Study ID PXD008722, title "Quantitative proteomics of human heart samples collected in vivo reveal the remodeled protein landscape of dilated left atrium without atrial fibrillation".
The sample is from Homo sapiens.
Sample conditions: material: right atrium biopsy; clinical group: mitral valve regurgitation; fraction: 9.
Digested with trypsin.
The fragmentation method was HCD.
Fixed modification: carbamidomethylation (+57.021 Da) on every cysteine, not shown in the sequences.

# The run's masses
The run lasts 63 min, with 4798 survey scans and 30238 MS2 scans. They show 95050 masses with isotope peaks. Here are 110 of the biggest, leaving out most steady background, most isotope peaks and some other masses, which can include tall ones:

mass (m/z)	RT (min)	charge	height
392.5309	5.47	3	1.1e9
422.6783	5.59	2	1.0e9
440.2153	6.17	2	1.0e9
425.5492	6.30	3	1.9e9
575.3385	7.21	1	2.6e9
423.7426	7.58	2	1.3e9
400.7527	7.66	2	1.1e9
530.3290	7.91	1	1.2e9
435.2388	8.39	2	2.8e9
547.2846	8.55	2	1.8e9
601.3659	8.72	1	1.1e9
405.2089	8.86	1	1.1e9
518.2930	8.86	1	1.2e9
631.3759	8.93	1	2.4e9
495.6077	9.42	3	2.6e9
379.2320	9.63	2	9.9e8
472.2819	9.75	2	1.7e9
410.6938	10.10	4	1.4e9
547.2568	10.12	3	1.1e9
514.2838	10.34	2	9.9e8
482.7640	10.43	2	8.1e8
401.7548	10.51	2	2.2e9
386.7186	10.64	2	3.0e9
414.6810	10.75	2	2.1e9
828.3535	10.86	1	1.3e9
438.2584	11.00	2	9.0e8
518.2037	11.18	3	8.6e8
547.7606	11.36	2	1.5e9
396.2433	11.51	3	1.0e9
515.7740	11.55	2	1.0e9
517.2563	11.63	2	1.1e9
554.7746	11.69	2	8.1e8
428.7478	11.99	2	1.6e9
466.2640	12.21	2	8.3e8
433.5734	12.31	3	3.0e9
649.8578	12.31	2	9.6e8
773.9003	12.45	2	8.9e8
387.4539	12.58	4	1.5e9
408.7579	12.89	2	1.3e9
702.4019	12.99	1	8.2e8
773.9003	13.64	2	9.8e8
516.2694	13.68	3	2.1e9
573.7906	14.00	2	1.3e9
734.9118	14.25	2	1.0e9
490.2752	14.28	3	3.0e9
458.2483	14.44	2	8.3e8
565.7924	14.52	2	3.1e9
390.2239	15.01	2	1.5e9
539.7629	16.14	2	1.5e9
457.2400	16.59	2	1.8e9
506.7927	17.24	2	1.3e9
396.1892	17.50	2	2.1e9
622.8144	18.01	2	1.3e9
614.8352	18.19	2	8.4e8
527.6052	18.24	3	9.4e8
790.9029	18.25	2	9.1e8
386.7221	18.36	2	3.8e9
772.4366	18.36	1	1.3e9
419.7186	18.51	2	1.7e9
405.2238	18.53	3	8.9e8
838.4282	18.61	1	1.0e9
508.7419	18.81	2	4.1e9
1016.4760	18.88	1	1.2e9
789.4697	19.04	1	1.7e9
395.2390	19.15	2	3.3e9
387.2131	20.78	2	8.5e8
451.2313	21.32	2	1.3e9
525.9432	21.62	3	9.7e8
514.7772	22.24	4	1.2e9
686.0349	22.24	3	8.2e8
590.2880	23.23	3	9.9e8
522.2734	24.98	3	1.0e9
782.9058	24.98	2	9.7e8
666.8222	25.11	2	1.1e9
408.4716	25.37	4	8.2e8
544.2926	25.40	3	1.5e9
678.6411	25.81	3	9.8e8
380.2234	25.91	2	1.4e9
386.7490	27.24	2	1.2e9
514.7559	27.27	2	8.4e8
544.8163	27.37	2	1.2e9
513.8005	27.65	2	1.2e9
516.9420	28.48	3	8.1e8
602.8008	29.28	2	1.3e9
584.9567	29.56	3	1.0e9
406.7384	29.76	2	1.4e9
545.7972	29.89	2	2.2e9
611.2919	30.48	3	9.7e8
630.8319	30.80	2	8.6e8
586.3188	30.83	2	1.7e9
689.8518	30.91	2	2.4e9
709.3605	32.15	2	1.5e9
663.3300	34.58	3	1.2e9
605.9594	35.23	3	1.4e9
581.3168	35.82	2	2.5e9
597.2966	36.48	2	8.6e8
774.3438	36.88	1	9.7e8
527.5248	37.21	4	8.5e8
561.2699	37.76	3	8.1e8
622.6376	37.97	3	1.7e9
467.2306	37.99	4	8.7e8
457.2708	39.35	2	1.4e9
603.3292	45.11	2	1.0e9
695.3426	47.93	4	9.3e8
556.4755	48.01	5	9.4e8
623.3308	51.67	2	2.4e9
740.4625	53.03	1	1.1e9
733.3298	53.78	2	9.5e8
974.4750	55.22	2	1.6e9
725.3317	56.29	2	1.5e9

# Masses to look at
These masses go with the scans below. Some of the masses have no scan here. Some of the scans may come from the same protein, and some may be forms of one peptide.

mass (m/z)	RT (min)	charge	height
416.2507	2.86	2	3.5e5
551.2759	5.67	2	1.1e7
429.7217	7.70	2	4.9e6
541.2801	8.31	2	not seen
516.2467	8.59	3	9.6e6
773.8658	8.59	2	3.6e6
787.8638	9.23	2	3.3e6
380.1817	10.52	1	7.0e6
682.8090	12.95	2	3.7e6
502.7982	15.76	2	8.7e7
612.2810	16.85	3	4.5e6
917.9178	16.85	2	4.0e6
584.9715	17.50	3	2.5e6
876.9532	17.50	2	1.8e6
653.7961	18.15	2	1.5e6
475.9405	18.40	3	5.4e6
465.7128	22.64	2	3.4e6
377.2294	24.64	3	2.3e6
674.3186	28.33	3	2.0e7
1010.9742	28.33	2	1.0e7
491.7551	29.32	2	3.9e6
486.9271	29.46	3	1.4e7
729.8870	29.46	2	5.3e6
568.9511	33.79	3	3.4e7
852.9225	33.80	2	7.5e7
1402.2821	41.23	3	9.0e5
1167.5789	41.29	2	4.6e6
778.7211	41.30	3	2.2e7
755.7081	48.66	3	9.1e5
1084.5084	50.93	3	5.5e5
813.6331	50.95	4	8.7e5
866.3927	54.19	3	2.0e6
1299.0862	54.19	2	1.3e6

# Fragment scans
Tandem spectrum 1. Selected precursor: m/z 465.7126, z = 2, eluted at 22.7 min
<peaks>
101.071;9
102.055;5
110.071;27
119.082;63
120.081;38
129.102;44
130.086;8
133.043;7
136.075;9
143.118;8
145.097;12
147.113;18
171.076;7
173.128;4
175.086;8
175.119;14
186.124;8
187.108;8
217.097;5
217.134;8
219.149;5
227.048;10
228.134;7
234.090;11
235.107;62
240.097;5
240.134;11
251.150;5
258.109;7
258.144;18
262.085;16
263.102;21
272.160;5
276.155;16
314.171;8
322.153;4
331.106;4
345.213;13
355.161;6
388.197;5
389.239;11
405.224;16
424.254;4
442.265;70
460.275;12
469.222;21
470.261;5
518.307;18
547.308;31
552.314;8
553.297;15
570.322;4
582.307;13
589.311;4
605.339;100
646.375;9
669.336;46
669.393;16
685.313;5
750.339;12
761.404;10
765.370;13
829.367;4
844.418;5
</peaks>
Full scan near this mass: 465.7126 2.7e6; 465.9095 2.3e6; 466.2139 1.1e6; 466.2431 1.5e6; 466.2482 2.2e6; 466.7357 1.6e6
Ranking: {"TCSLFM[Oxidation]R": "99%"}
Protein: Serrate RNA effector molecule homolog (SRRT, Q9BXP5)
Explained peaks: 120.081 imm. F; 133.043 imm. C(cam); 175.119 y1; 234.090 a2; 262.085 b2; 322.153 y2; 331.106 b3-H2O; 405.224 y3-CH4SO; 469.222 y3; 518.307 y4-CH4SO; 582.307 y4; 605.339 y5-CH4SO; 669.336 y5; 765.370 y6-CH4SO; 829.367 y6
Another precursor seems to contribute: GKFNTSDVSAIEK/3 at m/z 465.91, with 147.113 y1; 186.124 b2; 276.155 y2; 389.239 y3; 460.275 y4; 547.308 y5; 646.375 y6; 750.339 b7; 761.404 y7

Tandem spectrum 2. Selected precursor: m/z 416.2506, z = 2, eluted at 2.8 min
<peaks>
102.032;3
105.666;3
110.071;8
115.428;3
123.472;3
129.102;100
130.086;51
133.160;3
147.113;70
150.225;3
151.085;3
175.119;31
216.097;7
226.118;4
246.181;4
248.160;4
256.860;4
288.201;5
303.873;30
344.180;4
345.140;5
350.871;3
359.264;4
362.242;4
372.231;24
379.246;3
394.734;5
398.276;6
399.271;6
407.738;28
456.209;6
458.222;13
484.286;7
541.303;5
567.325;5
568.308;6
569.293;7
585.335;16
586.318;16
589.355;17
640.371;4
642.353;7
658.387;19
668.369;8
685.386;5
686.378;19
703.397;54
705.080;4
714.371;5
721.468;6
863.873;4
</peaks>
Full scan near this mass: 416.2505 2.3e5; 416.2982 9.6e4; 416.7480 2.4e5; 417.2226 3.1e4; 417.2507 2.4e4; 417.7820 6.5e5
Ranking: {"KNTELVK": "99%"}
Protein: Deubiquitinating protein VCPIP1 (VCPIP1, Q96JH7)
Explained peaks: 129.102 y1-H2O; 130.086 y1-NH3; 147.113 y1; 216.097 int(NT); 226.118 b2-NH3; 246.181 y2; 344.180 int(TEL); 345.140 int(NTE); 359.264 y3; 407.738 precursor-NH3++; 456.209 b4-NH3; 458.222 int(NTEL); 568.308 b5-H2O; 569.293 b5-NH3; 586.318 b5; 589.355 y5; 685.386 b6; 703.397 y6

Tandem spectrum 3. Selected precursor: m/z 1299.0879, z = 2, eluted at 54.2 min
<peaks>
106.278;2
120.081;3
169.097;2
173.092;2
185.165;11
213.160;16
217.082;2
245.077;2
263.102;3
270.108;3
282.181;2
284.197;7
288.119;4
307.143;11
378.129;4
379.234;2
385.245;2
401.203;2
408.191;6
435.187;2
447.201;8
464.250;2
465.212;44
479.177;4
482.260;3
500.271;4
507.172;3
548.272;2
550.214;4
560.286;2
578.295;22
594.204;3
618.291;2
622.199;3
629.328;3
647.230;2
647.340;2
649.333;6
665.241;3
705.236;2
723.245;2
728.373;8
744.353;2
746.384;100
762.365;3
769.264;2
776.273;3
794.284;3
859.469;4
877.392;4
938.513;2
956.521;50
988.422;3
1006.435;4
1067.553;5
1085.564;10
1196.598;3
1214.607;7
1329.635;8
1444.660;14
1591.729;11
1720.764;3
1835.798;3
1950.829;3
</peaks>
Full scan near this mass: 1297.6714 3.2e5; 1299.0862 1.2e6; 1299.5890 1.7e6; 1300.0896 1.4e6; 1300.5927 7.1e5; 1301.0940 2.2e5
Ranking: {"VLATDFDDEFDDEEPLPAIGTCK": "99%"}
Protein: Formin-binding protein 1 (FNBP1, Q96RU3)
Explained peaks: 120.081 imm. F; 169.097 int(PA); 173.092 int(AT); 185.165 a2; 213.160 b2; 217.082 int(TD); 245.077 int(DE); 263.102 int(DF); 270.108 int(ATD-H2O); 282.181 int(LPA); 284.197 b3; 288.119 int(ATD); 307.143 y2; 378.129 int(DFD); 379.234 int(PLPA); 385.245 b4; 401.203 int(LATD); 408.191 y3; 435.187 int(ATDF); 447.201 y4-H2O; 465.212 y4; 479.177 int(TDFD); 482.260 b5-H2O; 500.271 b5; 507.172 int(FDDE); 560.286 y5-H2O; 578.295 y5; 629.328 b6-H2O; 647.340 b6; 649.333 y6; 728.373 y7-H2O; 744.353 b7-H2O; 746.384 y7; 762.365 b7; 859.469 y8; 877.392 b8; 938.513 y9-H2O; 956.521 y9; 988.422 b9-H2O; 1006.435 b9; 1067.553 y10-H2O; 1085.564 y10; 1196.598 y11-H2O; 1214.607 y11; 1329.635 y12; 1444.660 y13; 1591.729 y14; 1720.764 y15; 1835.798 y16; 1950.829 y17

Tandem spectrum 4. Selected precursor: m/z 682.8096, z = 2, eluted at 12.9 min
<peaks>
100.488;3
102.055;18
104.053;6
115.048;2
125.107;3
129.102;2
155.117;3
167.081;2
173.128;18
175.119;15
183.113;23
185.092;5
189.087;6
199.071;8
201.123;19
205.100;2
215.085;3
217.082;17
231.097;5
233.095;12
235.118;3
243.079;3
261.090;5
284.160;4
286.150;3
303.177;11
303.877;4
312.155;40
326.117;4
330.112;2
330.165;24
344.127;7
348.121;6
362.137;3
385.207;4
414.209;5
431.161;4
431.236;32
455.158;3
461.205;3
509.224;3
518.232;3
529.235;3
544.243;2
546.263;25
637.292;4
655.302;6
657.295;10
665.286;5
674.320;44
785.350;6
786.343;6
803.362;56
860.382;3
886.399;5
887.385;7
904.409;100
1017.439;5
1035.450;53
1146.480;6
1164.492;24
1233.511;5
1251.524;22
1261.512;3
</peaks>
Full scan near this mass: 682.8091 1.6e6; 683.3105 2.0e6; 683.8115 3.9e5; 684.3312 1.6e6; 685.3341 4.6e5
Ranking: {"LSEMTEQDQQR": "99%"}
Protein: Creatine kinase S-type, mitochondrial (CKMT2, P17540)
Explained peaks: 102.055 imm. E; 104.053 imm. M; 173.128 a2; 175.119 y1; 183.113 b2-H2O; 189.087 int(SE-CO); 199.071 int(SE-H2O); 201.123 b2; 205.100 int(MT-CO); 215.085 int(MT-H2O); 217.082 int(SE); 231.097 int(TE); 233.095 int(MT); 243.079 int(EM-H2O); 261.090 int(EM); 286.150 y2-NH3; 303.177 y2; 312.155 b3-H2O; 330.112 int(SEM-H2O); 330.165 b3; 344.127 int(EMT-H2O); 348.121 int(SEM); 362.137 int(EMT); 414.209 y3-NH3; 431.236 y3; 461.205 b4; 509.224 y8-H2O++; 518.232 y8++; 529.235 y4-NH3; 544.243 b5-H2O; 546.263 y4; 657.295 y5-NH3; 674.320 y5; 785.350 y6-H2O; 786.343 y6-NH3; 803.362 y6; 886.399 y7-H2O; 887.385 y7-NH3; 904.409 y7; 1017.439 y8-H2O; 1035.450 y8; 1146.480 y9-H2O; 1164.492 y9; 1233.511 y10-H2O; 1251.524 y10

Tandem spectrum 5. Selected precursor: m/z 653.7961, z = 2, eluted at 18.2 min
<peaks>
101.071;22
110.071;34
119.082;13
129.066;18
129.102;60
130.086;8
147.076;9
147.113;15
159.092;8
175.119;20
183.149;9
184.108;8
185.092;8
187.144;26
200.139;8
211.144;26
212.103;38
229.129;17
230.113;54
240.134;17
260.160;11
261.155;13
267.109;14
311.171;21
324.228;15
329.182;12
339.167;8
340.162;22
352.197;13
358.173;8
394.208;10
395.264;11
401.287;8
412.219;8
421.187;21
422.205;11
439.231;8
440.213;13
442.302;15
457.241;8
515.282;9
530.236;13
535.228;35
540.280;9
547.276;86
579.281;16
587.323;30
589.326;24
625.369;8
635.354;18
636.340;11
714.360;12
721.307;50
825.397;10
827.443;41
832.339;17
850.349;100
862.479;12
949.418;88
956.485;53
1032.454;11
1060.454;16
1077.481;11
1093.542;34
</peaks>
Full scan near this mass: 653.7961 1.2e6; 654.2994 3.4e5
Ranking: {"GATQVEWNCNK": "99%"}
Protein: A-kinase anchor protein SPHKAP (SPHKAP, Q2M3C7)
Explained peaks: 101.071 a2; 129.066 b2; 129.102 y1-H2O; 130.086 y1-NH3; 147.113 y1; 159.092 imm. W; 212.103 b3-H2O; 230.113 b3; 261.155 y2; 311.171 int(TQV-H2O); 329.182 int(TQV); 340.162 b4-H2O; 358.173 b4; 421.187 y3; 439.231 b5-H2O; 440.213 b5-NH3; 457.241 b5; 530.236 y8-H2O++; 535.228 y4; 721.307 y5; 832.339 y6-H2O; 850.349 y6; 949.418 y7; 1060.454 y8-NH3; 1077.481 y8

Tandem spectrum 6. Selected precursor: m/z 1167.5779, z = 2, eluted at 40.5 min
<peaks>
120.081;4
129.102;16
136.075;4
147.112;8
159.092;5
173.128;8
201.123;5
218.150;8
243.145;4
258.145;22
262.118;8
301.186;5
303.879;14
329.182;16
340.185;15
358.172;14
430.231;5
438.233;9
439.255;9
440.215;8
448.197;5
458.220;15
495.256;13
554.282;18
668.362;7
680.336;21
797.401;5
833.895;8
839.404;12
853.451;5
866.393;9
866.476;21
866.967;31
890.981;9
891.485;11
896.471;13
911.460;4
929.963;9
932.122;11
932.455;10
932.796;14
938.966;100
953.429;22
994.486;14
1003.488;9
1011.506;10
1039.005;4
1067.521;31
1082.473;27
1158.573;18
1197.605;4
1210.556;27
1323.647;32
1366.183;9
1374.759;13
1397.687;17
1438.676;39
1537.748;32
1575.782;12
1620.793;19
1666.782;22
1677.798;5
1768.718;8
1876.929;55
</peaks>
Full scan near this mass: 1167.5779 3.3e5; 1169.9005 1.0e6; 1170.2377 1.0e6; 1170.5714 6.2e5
Ranking: {"SLGAEPLEVDLKESGEGQGGYAK": "99%"}
Protein: NAD(P) transhydrogenase, mitochondrial (NNT, Q13423)
Explained peaks: 129.102 y1-H2O; 136.075 imm. Y; 147.112 y1; 173.128 a2; 201.123 b2; 218.150 y2; 258.145 b3; 301.186 a4; 329.182 b4; 340.185 int(EPL); 430.231 a5; 438.233 y4; 439.255 int(PLEV); 440.215 b5-H2O; 458.220 b5; 495.256 y5; 554.282 int(PLEVD); 668.362 b7; 680.336 y7; 797.401 b8; 833.895 y16++; 866.393 y9; 896.471 b9; 929.963 y18-H2O++; 938.966 y18++; 953.429 y10; 994.486 y19-H2O++; 1003.488 y19++; 1011.506 b10; 1039.005 y20++; 1067.521 y21++; 1082.473 y11; 1158.573 precursor-H2O++; 1210.556 y12; 1323.647 y13; 1438.676 y14; 1537.748 y15; 1666.782 y16; 1876.929 y18

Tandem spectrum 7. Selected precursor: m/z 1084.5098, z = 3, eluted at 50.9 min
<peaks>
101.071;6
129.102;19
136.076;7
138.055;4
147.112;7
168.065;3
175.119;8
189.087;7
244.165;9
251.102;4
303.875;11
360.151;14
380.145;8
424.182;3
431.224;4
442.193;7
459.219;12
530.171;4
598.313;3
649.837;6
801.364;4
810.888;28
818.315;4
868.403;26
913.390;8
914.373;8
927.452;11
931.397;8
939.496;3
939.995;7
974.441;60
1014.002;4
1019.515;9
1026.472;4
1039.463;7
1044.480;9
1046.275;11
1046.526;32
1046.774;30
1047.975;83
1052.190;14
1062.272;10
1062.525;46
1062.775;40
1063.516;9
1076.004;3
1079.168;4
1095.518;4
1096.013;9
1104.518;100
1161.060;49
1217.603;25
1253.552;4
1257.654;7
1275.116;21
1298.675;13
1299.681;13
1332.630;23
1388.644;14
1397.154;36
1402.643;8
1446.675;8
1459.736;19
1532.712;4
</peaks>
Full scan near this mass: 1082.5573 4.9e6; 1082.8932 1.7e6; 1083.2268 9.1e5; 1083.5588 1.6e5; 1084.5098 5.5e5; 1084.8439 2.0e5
Ranking: {"TSGNVEDDLIIFPDDCEFKRVPQCPSGR": "99%"}
Protein: Proteasomal ubiquitin receptor ADRM1 (ADRM1, Q16186)
Explained peaks: 101.071 imm. Q; 175.119 y1; 189.087 b2; 360.151 b4; 431.224 a5; 442.193 b5-NH3; 459.219 b5; 801.364 y7; 810.888 y13++; 818.315 b8; 868.403 y14++; 913.390 b9-H2O; 914.373 b9-NH3; 931.397 b9; 974.441 y16++; 1026.472 b10-H2O; 1039.463 y17-NH3++; 1044.480 b10; 1047.975 y17++; 1095.518 y18-H2O++; 1096.013 y18-NH3++; 1104.518 y18++; 1161.060 y19++; 1217.603 y20++; 1275.116 y21++; 1332.630 y22++; 1388.644 y23-NH3++; 1397.154 y23++; 1446.675 y24++

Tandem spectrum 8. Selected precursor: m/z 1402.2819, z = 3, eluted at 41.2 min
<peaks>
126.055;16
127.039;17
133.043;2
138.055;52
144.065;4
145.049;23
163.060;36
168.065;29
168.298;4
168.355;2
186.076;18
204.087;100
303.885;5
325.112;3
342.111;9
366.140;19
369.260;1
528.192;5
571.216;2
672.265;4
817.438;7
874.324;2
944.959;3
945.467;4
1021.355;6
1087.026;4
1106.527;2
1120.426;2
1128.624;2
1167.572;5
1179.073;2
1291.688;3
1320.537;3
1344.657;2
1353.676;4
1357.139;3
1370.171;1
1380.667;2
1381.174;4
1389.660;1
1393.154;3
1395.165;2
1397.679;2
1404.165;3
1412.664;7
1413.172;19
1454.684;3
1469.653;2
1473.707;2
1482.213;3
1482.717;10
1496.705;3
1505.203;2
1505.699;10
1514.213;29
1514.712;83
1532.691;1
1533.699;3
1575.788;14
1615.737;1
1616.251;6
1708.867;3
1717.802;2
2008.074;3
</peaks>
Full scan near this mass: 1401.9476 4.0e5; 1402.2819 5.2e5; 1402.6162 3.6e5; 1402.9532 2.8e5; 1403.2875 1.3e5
Ranking: {"TVDKSTGKPTLYN[Glycan:HexNAc2Hex6]VSLVM[Oxidation]SDTAGTCY via the M+2 peak": "90%"}
Protein: Immunoglobulin mu heavy chain (P0DOX6)
Explained peaks: 133.043 imm. C(cam); 138.055 oxonium HexNAc fragment; 144.065 oxonium HexNAc fragment; 168.065 oxonium HexNAc-2H2O; 186.076 oxonium HexNAc-H2O; 204.087 oxonium HexNAc; 342.111 y2; 366.140 oxonium HexHexNAc; 528.192 oxonium Hex2HexNAc; 571.216 y5; 672.265 y6; 817.438 b8; 874.324 y8; 1021.355 y9; 1120.426 y10; 1128.624 b11; 1291.688 b12; 1320.537 y12; 1412.664 Y0++; 1413.172 Y0++ isotope; 1469.653 y14-CH4SO; 1514.213 Y1++; 1514.712 Y1++ isotope; 1615.737 Y2++; 1616.251 Y2++ isotope

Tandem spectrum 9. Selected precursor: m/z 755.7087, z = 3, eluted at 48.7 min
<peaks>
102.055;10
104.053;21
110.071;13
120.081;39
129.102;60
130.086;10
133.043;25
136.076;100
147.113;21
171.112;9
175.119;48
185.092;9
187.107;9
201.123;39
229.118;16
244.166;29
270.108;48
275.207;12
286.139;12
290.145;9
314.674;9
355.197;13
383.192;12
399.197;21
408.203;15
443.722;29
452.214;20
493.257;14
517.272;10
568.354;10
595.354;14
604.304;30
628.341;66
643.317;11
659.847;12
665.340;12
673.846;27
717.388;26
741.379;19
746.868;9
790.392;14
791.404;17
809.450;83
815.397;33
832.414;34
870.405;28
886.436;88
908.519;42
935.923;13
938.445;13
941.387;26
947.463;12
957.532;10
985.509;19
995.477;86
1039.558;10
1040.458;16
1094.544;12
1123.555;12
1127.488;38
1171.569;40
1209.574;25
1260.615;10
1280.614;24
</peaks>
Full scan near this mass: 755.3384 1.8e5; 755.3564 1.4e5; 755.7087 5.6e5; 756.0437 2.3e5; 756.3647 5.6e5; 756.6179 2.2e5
Ranking: {"RGTGGVDTAAVADVYDISNIDR": "99%"}
Protein: Creatine kinase S-type, mitochondrial (CKMT2, P17540)
Explained peaks: 136.076 imm. Y; 171.112 int(AV); 175.119 y1; 201.123 int(IS); 229.118 int(DI); 286.139 int(VAD); 290.145 y2; 399.197 b9-H2O++; 408.203 b9++; 443.722 b10++; 493.257 b11++; 517.272 y4; 604.304 y5; 643.317 b7; 717.388 y6; 815.397 b9; 832.414 y7; 886.436 b10; 947.463 y18++; 985.509 b11; 995.477 y8; 1094.544 y9; 1171.569 b13; 1209.574 y10; 1280.614 y11

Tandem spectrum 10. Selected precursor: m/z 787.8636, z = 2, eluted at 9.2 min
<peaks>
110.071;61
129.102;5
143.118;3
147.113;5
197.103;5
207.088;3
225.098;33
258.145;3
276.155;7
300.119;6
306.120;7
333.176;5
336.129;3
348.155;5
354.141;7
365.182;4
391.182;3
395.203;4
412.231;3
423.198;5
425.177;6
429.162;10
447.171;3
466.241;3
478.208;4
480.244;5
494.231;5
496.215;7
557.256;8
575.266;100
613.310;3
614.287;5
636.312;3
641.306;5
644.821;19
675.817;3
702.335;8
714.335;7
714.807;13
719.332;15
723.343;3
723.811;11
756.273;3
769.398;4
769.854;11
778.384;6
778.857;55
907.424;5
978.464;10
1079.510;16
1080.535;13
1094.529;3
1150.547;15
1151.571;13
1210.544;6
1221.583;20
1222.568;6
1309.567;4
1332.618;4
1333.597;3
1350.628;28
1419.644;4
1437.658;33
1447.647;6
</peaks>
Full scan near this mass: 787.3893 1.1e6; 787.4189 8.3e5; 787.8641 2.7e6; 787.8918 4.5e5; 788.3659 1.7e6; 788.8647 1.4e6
Ranking: {"HSEAATAQREEW[Dioxidation]K": "90%"}
Protein: Heterogeneous nuclear ribonucleoprotein D0 (HNRNPD, Q14103)
Explained peaks: 110.071 imm. H; 129.102 y1-H2O; 147.113 y1; 197.103 a2; 207.088 b2-H2O; 225.098 b2; 336.129 b3-H2O; 348.155 y2-NH3; 354.141 b3; 365.182 y2; 425.177 b4; 478.208 b5-H2O; 496.215 b5; 675.817 y11++; 714.807 b12++; 719.332 y12++; 778.857 precursor-H2O++; 907.424 y6; 978.464 y7; 1079.510 y8; 1150.547 y9; 1210.544 b11; 1221.583 y10; 1332.618 y11-H2O; 1333.597 y11-NH3; 1350.628 y11; 1419.644 y12-H2O; 1437.658 y12

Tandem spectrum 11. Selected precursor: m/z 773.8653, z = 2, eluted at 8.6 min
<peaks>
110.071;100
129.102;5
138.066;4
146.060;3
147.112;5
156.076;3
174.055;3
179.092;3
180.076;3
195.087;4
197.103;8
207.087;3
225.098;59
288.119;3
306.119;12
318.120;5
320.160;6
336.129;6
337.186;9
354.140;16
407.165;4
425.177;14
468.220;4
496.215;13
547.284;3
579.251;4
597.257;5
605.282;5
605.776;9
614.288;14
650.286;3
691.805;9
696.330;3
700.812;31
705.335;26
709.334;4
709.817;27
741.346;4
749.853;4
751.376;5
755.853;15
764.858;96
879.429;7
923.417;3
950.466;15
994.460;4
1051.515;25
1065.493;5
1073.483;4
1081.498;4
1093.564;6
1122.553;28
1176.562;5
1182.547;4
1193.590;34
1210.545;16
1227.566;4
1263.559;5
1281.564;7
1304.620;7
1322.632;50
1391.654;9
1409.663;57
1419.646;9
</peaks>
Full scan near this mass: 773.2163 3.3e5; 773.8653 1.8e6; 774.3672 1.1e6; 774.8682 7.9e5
Compared with scan 10, the neutral mass is about 28.00 Da lighter. The peaks in common include scan 10's b2, b3, b4, b5, b11 and y1. Moved by the same mass, divided by the ion's charge: scan 10's b12++ to 700.812, y2 to 337.186, y6 to 879.429, y7 to 950.466, y8 to 1051.515.
Ranking: {"HSEAATAQREEW[Trp->Kynurenin]K": "90%"}
Protein: Heterogeneous nuclear ribonucleoprotein D0 (HNRNPD, Q14103)
Explained peaks: 110.071 imm. H; 129.102 y1-H2O; 147.112 y1; 197.103 a2; 207.087 b2-H2O; 225.098 b2; 288.119 int(SEA); 320.160 y2-NH3; 336.129 b3-H2O; 337.186 y2; 354.140 b3; 407.165 b4-H2O; 425.177 b4; 468.220 b9-NH3++; 496.215 b5; 579.251 b6-H2O; 597.257 b6; 605.776 b11++; 650.286 b7-H2O; 691.805 b12-H2O++; 696.330 y12-H2O++; 700.812 b12++; 705.335 y12++; 751.376 y5; 764.858 precursor-H2O++; 879.429 y6; 950.466 y7; 1051.515 y8; 1081.498 b10; 1122.553 y9; 1176.562 y10-NH3; 1182.547 a11; 1193.590 y10; 1210.545 b11; 1304.620 y11-H2O; 1322.632 y11; 1391.654 y12-H2O; 1409.663 y12

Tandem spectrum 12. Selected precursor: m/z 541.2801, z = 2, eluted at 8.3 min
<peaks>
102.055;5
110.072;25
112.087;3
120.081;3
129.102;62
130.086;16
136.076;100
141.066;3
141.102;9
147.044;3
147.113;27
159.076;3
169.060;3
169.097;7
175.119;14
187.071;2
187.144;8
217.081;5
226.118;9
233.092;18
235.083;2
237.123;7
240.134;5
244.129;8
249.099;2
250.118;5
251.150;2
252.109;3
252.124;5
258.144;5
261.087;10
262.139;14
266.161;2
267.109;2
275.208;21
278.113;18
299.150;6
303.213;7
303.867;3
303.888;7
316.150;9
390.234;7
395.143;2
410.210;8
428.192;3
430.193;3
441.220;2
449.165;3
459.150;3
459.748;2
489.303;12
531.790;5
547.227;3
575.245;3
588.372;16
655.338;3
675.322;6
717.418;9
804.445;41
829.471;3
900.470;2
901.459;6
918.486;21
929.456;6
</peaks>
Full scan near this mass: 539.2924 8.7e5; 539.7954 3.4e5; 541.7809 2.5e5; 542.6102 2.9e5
Ranking: {"YNSEVVDKK": "99%"}
Protein: Nardilysin (NRDC, O43847)
Explained peaks: 102.055 imm. E; 129.102 y1-H2O; 130.086 y1-NH3; 136.076 imm. Y; 147.113 y1; 217.081 int(SE); 244.129 int(DK); 250.118 a2; 261.087 b2-NH3; 275.208 y2; 278.113 b2; 316.150 int(SEV); 390.234 y3; 430.193 int(NSEV); 459.748 y8++; 489.303 y4; 575.245 b5-H2O; 588.372 y5; 717.418 y6; 804.445 y7; 900.470 y8-H2O; 901.459 y8-NH3; 918.486 y8

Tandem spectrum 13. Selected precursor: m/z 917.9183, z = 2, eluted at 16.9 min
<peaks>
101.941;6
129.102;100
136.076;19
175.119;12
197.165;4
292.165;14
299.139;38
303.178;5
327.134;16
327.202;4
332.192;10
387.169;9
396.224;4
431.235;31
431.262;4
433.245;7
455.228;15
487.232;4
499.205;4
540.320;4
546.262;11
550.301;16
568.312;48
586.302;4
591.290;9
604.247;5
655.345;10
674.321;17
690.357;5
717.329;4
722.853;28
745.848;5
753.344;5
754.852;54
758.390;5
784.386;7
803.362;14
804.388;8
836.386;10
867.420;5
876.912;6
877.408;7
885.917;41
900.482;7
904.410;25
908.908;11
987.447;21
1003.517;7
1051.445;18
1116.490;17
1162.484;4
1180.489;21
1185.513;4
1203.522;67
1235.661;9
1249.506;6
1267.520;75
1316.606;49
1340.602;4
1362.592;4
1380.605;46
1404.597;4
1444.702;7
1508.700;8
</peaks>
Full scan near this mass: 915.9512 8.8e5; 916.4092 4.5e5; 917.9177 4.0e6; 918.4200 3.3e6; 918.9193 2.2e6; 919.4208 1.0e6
Compared with scan 4, the neutral mass is about 470.22 Da heavier. Recurring here: that scan's y1, y2, y3, y4, y5, y6 and y7.
Ranking: {"YYKLSEM[Oxidation]TEQDQQR": "99%"}
Protein: Creatine kinase S-type, mitochondrial (CKMT2, P17540)
Explained peaks: 136.076 imm. Y; 175.119 y1; 292.165 int(YK); 299.139 a2; 303.178 y2; 327.134 b2; 431.235 y3; 455.228 b3; 540.320 a4; 546.262 y4; 550.301 b4-H2O; 568.312 b4; 655.345 b5; 674.321 y5; 722.853 y12-CH4SO++; 745.848 y12-H2O++; 754.852 y12++; 784.386 b6; 803.362 y6; 804.388 y13-CH4SO++; 836.386 y13++; 867.420 b7-CH4SO; 885.917 precursor-CH4SO++; 904.410 y7; 908.908 precursor-H2O++; 987.447 y8-CH4SO; 1051.445 y8; 1116.490 y9-CH4SO; 1162.484 y9-H2O; 1180.489 y9; 1203.522 y10-CH4SO; 1249.506 y10-H2O; 1267.520 y10; 1316.606 y11-CH4SO; 1340.602 b11-CH4SO; 1362.592 y11-H2O; 1380.605 y11; 1404.597 b11; 1444.702 y12-CH4SO; 1508.700 y12

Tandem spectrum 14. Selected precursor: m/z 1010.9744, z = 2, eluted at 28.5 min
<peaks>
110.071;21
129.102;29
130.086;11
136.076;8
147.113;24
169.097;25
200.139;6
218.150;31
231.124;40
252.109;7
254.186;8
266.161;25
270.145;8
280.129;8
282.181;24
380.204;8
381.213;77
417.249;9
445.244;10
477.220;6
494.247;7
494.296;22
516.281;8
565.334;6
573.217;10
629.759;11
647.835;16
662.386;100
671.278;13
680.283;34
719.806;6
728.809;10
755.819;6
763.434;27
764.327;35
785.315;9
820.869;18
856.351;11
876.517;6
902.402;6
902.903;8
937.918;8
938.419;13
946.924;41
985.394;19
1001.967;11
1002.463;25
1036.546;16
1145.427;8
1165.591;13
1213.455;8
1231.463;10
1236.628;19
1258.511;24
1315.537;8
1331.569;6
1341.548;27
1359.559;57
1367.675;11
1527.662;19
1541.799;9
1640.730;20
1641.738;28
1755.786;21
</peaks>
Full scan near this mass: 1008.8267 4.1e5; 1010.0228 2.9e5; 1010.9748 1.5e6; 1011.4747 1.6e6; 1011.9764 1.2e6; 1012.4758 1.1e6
Ranking: {"KHNNCMAECLTPAIYAK": "99%"}
Protein: Creatine kinase S-type, mitochondrial (CKMT2, P17540)
Explained peaks: 110.071 imm. H; 129.102 y1-H2O; 130.086 y1-NH3; 136.076 imm. Y; 147.113 y1; 169.097 int(PA); 200.139 y2-H2O; 218.150 y2; 252.109 int(HN); 266.161 b2; 270.145 int(TPA); 282.181 int(PAI); 380.204 b3; 381.213 y3; 445.244 int(PAIY); 477.220 b4-NH3; 494.247 b4; 494.296 y4; 516.281 int(PAIYA); 565.334 y5; 573.217 b9++; 629.759 b10++; 662.386 y6; 671.278 b11-H2O++; 680.283 b11++; 719.806 b12-H2O++; 728.809 b12++; 755.819 b13-NH3++; 763.434 y7; 764.327 b13++; 785.315 b6; 820.869 b14++; 856.351 b7; 876.517 y8; 902.402 b15++; 902.903 b15++ isotope; 937.918 b16++; 938.419 y16-NH3++; 946.924 y16++; 985.394 b8; 1001.967 precursor-H2O++; 1002.463 precursor-NH3++; 1036.546 y9; 1145.427 b9; 1165.591 y10; 1236.628 y11; 1258.511 b10; 1331.569 a11; 1341.548 b11-H2O; 1359.559 b11; 1367.675 y12; 1640.730 b14; 1641.738 y14; 1755.786 y15

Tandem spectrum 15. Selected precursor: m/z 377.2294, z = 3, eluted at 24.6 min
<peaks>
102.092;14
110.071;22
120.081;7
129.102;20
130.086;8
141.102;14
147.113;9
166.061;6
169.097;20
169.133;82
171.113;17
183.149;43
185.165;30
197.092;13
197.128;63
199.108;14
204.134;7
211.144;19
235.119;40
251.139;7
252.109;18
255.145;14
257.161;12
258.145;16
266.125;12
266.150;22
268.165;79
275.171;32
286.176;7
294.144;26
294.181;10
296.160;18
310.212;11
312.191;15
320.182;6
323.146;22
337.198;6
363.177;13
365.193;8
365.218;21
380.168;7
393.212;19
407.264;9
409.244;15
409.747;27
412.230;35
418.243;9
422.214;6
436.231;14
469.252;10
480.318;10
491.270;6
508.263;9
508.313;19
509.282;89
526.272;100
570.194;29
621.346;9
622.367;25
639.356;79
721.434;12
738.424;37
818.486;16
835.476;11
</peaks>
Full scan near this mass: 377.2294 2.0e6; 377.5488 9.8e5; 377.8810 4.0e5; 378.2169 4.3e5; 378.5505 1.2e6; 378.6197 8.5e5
Ranking: unidentified

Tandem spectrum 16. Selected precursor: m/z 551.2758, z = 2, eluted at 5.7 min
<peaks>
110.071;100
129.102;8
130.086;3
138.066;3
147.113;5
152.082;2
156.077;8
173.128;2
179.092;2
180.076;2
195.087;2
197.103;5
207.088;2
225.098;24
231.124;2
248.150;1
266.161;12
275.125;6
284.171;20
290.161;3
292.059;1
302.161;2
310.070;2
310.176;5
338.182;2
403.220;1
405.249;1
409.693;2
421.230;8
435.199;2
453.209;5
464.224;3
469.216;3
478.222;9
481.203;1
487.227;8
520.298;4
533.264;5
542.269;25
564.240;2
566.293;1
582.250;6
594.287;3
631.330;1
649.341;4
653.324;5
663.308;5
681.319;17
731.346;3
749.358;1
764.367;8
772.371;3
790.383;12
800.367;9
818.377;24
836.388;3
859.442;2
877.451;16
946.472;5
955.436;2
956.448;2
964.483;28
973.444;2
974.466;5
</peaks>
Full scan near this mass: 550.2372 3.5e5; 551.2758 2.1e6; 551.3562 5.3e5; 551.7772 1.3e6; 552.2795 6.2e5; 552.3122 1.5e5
Ranking: {"HSIDEVHHK": "99%"}
Protein: A-kinase anchor protein SPHKAP (SPHKAP, Q2M3C7)
Explained peaks: 110.071 imm. H; 129.102 y1-H2O; 130.086 y1-NH3; 147.113 y1; 197.103 a2; 207.088 b2-H2O; 225.098 b2; 266.161 y2-H2O; 275.125 int(HH); 284.171 y2; 338.182 b3; 403.220 y3-H2O; 409.693 b7++; 421.230 y3; 435.199 b4-H2O; 453.209 b4; 469.216 b8-H2O++; 478.222 b8++; 481.203 int(DEVH); 520.298 y4; 542.269 precursor-H2O++; 564.240 b5-H2O; 582.250 b5; 631.330 y5-H2O; 649.341 y5; 653.324 a6; 663.308 b6-H2O; 681.319 b6; 764.367 y6; 790.383 a7; 800.367 b7-H2O; 818.377 b7; 859.442 y7-H2O; 877.451 y7; 946.472 y8-H2O; 955.436 b8; 964.483 y8

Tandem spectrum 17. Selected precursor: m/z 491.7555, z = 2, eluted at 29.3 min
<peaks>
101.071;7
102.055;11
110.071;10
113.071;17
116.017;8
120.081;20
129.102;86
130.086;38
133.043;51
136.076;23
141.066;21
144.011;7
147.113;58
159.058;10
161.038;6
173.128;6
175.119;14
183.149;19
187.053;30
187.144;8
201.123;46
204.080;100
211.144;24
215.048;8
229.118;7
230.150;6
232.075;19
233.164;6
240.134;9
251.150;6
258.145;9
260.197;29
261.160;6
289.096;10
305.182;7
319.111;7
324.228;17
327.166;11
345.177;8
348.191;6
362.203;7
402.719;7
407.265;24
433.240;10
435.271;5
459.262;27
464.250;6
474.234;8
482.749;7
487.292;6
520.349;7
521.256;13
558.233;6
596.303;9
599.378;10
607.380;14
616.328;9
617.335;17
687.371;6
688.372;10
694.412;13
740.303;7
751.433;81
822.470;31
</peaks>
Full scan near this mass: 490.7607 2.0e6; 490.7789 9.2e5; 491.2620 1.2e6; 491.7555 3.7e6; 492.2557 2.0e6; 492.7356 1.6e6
Ranking: {"CAGSSLFLK": "99%"}
Protein: ABC-type organic anion transporter ABCA8 (ABCA8, O94911) (or a close relative)
Explained peaks: 120.081 imm. F; 129.102 y1-H2O; 130.086 y1-NH3; 133.043 a1; 147.113 y1; 173.128 int(SL-CO); 201.123 int(SL); 204.080 a2; 232.075 b2; 233.164 int(LF-CO); 260.197 y2; 261.160 int(LF); 289.096 b3; 345.177 int(GSSL); 348.191 int(SLF); 407.265 y3; 482.749 precursor-H2O++; 520.349 y4; 558.233 b6-H2O; 607.380 y5; 694.412 y6; 751.433 y7; 822.470 y8

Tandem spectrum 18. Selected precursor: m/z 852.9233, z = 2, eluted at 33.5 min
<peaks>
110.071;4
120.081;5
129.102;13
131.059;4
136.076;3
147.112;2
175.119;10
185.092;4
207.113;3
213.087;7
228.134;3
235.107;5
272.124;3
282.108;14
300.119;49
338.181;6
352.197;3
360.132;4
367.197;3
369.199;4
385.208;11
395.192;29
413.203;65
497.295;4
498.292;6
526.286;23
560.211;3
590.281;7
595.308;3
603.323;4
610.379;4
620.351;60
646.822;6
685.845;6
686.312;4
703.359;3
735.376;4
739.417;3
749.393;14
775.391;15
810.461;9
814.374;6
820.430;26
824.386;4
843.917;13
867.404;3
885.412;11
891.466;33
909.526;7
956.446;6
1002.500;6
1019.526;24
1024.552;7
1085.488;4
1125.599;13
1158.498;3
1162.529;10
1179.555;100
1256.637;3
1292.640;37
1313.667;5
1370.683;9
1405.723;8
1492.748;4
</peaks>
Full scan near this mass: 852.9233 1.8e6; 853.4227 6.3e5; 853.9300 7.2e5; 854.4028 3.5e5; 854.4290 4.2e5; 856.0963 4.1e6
Ranking: {"FSVGGMTDVAEIKGHR via the M+1 peak": "90%"}
Protein: Lon protease homolog, mitochondrial (LONP1, P36776)
Explained peaks: 110.071 imm. H; 120.081 imm. F; 175.119 y1; 207.113 a2; 235.107 b2; 369.199 y3; 497.295 y4; 610.379 y5; 685.845 y13++; 735.376 y14++; 739.417 y6; 810.461 y7; 843.917 precursor-NH3++; 909.526 y8; 1024.552 y9; 1125.599 y10; 1256.637 y11; 1313.667 y12; 1370.683 y13

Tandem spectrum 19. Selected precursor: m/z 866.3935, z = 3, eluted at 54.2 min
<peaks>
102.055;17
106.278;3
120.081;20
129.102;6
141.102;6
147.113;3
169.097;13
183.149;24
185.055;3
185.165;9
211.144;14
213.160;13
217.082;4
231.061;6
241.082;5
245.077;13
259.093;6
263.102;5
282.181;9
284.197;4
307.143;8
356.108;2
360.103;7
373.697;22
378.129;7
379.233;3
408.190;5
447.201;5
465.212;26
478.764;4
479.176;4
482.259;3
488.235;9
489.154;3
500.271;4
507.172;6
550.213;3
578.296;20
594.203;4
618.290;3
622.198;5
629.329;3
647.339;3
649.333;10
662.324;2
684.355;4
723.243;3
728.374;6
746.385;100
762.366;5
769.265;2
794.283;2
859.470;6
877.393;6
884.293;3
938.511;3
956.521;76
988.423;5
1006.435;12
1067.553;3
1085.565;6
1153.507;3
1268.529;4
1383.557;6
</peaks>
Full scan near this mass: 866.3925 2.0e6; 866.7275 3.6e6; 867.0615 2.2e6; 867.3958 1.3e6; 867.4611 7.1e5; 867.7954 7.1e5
The same neutral mass as scan 3, at another charge and at about the same time. The peaks in common include that scan's y3, y4, y5, y6, y7, y8, y9 and y10.
Ranking: {"VLATDFDDEFDDEEPLPAIGTCK": "99%"}
Protein: Formin-binding protein 1 (FNBP1, Q96RU3)
Explained peaks: 102.055 imm. E; 120.081 imm. F; 129.102 y1-H2O; 141.102 int(PA-CO); 147.113 y1; 169.097 int(PA); 183.149 int(PL-CO); 185.165 a2; 211.144 int(PL); 213.160 b2; 217.082 int(TD); 231.061 int(DD); 241.082 int(EE-H2O); 245.077 int(DE); 259.093 int(EE); 263.102 int(DF); 282.181 int(LPA); 284.197 b3; 307.143 y2; 360.103 int(DDE); 373.697 y7++; 378.129 int(DFD); 379.233 int(PLPA); 408.190 y3; 447.201 y4-H2O; 465.212 y4; 478.764 y9++; 479.176 int(TDFD); 482.259 b5-H2O; 500.271 b5; 507.172 int(FDDE); 578.296 y5; 629.329 b6-H2O; 647.339 b6; 649.333 y6; 728.374 y7-H2O; 746.385 y7; 762.366 b7; 859.470 y8; 877.393 b8; 938.511 y9-H2O; 956.521 y9; 988.423 b9-H2O; 1006.435 b9; 1067.553 y10-H2O; 1085.565 y10; 1153.507 b10; 1268.529 b11; 1383.557 b12

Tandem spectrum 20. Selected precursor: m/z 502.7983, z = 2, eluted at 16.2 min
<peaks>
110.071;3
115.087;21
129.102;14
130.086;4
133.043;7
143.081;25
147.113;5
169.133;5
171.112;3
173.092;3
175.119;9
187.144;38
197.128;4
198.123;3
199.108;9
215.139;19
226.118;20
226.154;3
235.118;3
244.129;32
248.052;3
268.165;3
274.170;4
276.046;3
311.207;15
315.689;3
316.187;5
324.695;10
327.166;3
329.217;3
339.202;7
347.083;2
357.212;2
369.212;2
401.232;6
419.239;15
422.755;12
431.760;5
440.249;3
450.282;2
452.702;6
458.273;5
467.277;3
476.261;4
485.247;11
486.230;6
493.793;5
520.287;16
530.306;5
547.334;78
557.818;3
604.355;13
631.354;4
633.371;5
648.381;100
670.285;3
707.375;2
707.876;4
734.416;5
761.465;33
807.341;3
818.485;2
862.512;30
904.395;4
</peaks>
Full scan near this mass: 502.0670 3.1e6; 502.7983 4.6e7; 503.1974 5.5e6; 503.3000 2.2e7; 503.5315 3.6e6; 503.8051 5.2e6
Ranking: {"AATITPFRK": "99%"}
Protein: NAD(P) transhydrogenase, mitochondrial (NNT, Q13423)
Explained peaks: 115.087 a2; 129.102 y1-H2O; 130.086 y1-NH3; 143.081 b2; 147.113 y1; 171.112 int(TP-CO); 173.092 int(AT); 187.144 int(TI-CO); 197.128 int(TI-H2O); 199.108 int(TP); 215.139 int(TI); 226.118 b3-H2O; 244.129 b3; 274.170 y4++; 315.689 y5-H2O++; 316.187 int(TIT); 324.695 y5++; 329.217 a4; 339.202 b4-H2O; 357.212 b4; 422.755 y7-H2O++; 431.760 y7++; 440.249 b5-H2O; 450.282 y3; 458.273 y8-H2O++; 467.277 y8++; 493.793 precursor-H2O++; 530.306 y4-NH3; 547.334 y4; 631.354 y5-NH3; 648.381 y5; 761.465 y6; 862.512 y7

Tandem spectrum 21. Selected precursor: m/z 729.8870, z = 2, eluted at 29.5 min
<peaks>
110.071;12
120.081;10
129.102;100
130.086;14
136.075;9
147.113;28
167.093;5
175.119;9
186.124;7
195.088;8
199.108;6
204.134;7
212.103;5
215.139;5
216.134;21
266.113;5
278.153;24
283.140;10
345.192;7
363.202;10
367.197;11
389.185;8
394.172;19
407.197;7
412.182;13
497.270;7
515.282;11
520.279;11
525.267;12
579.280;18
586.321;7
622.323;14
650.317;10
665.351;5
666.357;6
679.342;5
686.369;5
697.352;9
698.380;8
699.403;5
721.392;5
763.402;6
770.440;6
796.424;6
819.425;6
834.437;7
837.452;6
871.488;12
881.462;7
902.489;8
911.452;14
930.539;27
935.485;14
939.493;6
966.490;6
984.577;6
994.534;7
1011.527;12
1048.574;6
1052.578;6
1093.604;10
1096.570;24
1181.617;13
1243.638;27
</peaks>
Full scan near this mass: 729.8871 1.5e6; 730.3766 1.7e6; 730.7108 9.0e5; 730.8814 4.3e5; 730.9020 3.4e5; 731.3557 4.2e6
Ranking: {"SKFGKDYLLEMK": "99%"}
Protein: ABC-type organic anion transporter ABCA8 (ABCA8, O94911) (or a close relative)
Explained peaks: 120.081 imm. F; 129.102 y1-H2O; 130.086 y1-NH3; 136.075 imm. Y; 147.113 y1; 199.108 b2-NH3; 216.134 b2; 278.153 y2; 345.192 b3-H2O; 363.202 b3; 389.185 y3-H2O; 407.197 y3; 520.279 y4; 622.323 y10++; 686.369 y11++; 796.424 y6; 911.452 y7; 939.493 b8; 1052.578 b9; 1096.570 y9; 1181.617 b10; 1243.638 y10

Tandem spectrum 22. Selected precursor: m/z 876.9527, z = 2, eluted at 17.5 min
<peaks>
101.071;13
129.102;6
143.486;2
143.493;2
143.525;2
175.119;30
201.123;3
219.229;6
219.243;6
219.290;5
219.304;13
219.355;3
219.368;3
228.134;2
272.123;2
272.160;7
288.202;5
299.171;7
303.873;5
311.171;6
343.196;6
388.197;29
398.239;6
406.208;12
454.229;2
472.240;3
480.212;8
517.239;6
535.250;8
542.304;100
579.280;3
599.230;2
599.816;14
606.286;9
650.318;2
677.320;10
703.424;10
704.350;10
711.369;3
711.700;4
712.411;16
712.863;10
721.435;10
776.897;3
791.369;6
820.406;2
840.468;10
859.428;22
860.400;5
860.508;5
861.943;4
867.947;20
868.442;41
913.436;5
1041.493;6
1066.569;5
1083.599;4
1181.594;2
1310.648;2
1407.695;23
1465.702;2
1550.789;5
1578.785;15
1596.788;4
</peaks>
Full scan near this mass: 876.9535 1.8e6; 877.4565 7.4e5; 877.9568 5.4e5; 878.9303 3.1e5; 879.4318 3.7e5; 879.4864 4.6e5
Ranking: {"ISQPEDSRQPNNVIR": "99%"}
Protein: SUZ RNA-binding domain-containing (SZRD1, Q7Z422)
Explained peaks: 101.071 imm. Q; 175.119 y1; 201.123 b2; 288.202 y2; 311.171 b3-H2O; 542.304 y9++; 599.816 y10++; 704.350 y12-NH3++; 712.411 y6; 712.863 y12++; 776.897 y13++; 820.406 y14++; 840.468 y7; 867.947 precursor-H2O++; 868.442 precursor-NH3++; 913.436 b8; 1041.493 b9; 1066.569 y9-NH3; 1083.599 y9; 1181.594 y10-NH3; 1310.648 y11-NH3; 1407.695 y12-NH3; 1465.702 b13; 1550.789 a14; 1578.785 b14

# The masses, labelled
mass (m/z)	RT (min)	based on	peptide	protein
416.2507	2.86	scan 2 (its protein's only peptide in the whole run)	KNTELVK	VCPIP1 (rests on one peptide)
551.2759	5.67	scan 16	HSIDEVHHK	SPHKAP
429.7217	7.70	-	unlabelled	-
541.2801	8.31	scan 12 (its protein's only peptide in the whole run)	YNSEVVDKK	NRDC (rests on one peptide)
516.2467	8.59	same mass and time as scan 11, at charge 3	HSEAATAQREEW[Trp->Kynurenin]K	HNRNPD
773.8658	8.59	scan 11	HSEAATAQREEW[Trp->Kynurenin]K	HNRNPD
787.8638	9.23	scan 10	HSEAATAQREEW[Dioxidation]K	HNRNPD
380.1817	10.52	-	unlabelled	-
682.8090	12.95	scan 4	LSEMTEQDQQR	CKMT2
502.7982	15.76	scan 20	AATITPFRK	NNT
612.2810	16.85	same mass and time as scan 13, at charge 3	YYKLSEM[Oxidation]TEQDQQR	CKMT2
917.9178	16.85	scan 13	YYKLSEM[Oxidation]TEQDQQR	CKMT2
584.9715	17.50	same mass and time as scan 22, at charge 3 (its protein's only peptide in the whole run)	ISQPEDSRQPNNVIR	SZRD1 (rests on one peptide)
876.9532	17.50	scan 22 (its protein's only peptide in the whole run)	ISQPEDSRQPNNVIR	SZRD1 (rests on one peptide)
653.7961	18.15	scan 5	GATQVEWNCNK	SPHKAP
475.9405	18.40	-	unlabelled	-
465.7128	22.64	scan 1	TCSLFM[Oxidation]R	SRRT
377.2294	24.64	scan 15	unlabelled	-
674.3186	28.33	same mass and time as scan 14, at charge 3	KHNNCMAECLTPAIYAK	CKMT2
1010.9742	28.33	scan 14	KHNNCMAECLTPAIYAK	CKMT2
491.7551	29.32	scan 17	CAGSSLFLK	ABCA8 (or a close relative)
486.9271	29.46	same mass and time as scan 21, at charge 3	SKFGKDYLLEMK	ABCA8 (or a close relative)
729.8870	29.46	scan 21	SKFGKDYLLEMK	ABCA8 (or a close relative)
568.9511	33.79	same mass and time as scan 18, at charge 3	FSVGGMTDVAEIKGHR via the M+1 peak	LONP1
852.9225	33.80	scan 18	FSVGGMTDVAEIKGHR via the M+1 peak	LONP1
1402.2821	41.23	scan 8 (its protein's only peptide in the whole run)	TVDKSTGKPTLYN[Glycan:HexNAc2Hex6]VSLVM[Oxidation]SDTAGTCY via the M+2 peak	Immunoglobulin mu heavy chain (P0DOX6) (rests on one peptide)
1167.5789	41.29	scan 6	SLGAEPLEVDLKESGEGQGGYAK	NNT
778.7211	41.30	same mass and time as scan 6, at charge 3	SLGAEPLEVDLKESGEGQGGYAK	NNT
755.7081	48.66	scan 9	RGTGGVDTAAVADVYDISNIDR	CKMT2
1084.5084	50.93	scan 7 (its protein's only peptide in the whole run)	TSGNVEDDLIIFPDDCEFKRVPQCPSGR	ADRM1 (rests on one peptide)
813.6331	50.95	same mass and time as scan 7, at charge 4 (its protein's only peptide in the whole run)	TSGNVEDDLIIFPDDCEFKRVPQCPSGR	ADRM1 (rests on one peptide)
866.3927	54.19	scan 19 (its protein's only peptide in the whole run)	VLATDFDDEFDDEEPLPAIGTCK	FNBP1 (rests on one peptide)
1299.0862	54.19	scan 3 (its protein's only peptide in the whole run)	VLATDFDDEFDDEEPLPAIGTCK	FNBP1 (rests on one peptide)

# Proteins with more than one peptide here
- Scans 4, 9, 13 and 14: 4 peptides of Creatine kinase S-type, mitochondrial (CKMT2, P17540). These scans cover residues 59-75, 207-220 and 354-375 of its 419 residues.
- Scans 5 and 16: 2 peptides of A-kinase anchor protein SPHKAP (SPHKAP, Q2M3C7). These scans cover residues 251-261 and 678-686 of its 1700 residues.
- Scans 6 and 20: 2 peptides of NAD(P) transhydrogenase, mitochondrial (NNT, Q13423). These scans cover residues 268-290 and 463-471 of its 1086 residues.
- Scans 17 and 21: 2 peptides of ABC-type organic anion transporter ABCA8 (ABCA8, O94911). These scans cover residues 695-703 and 1507-1518 of its 1621 residues. Each could also come from a close relative.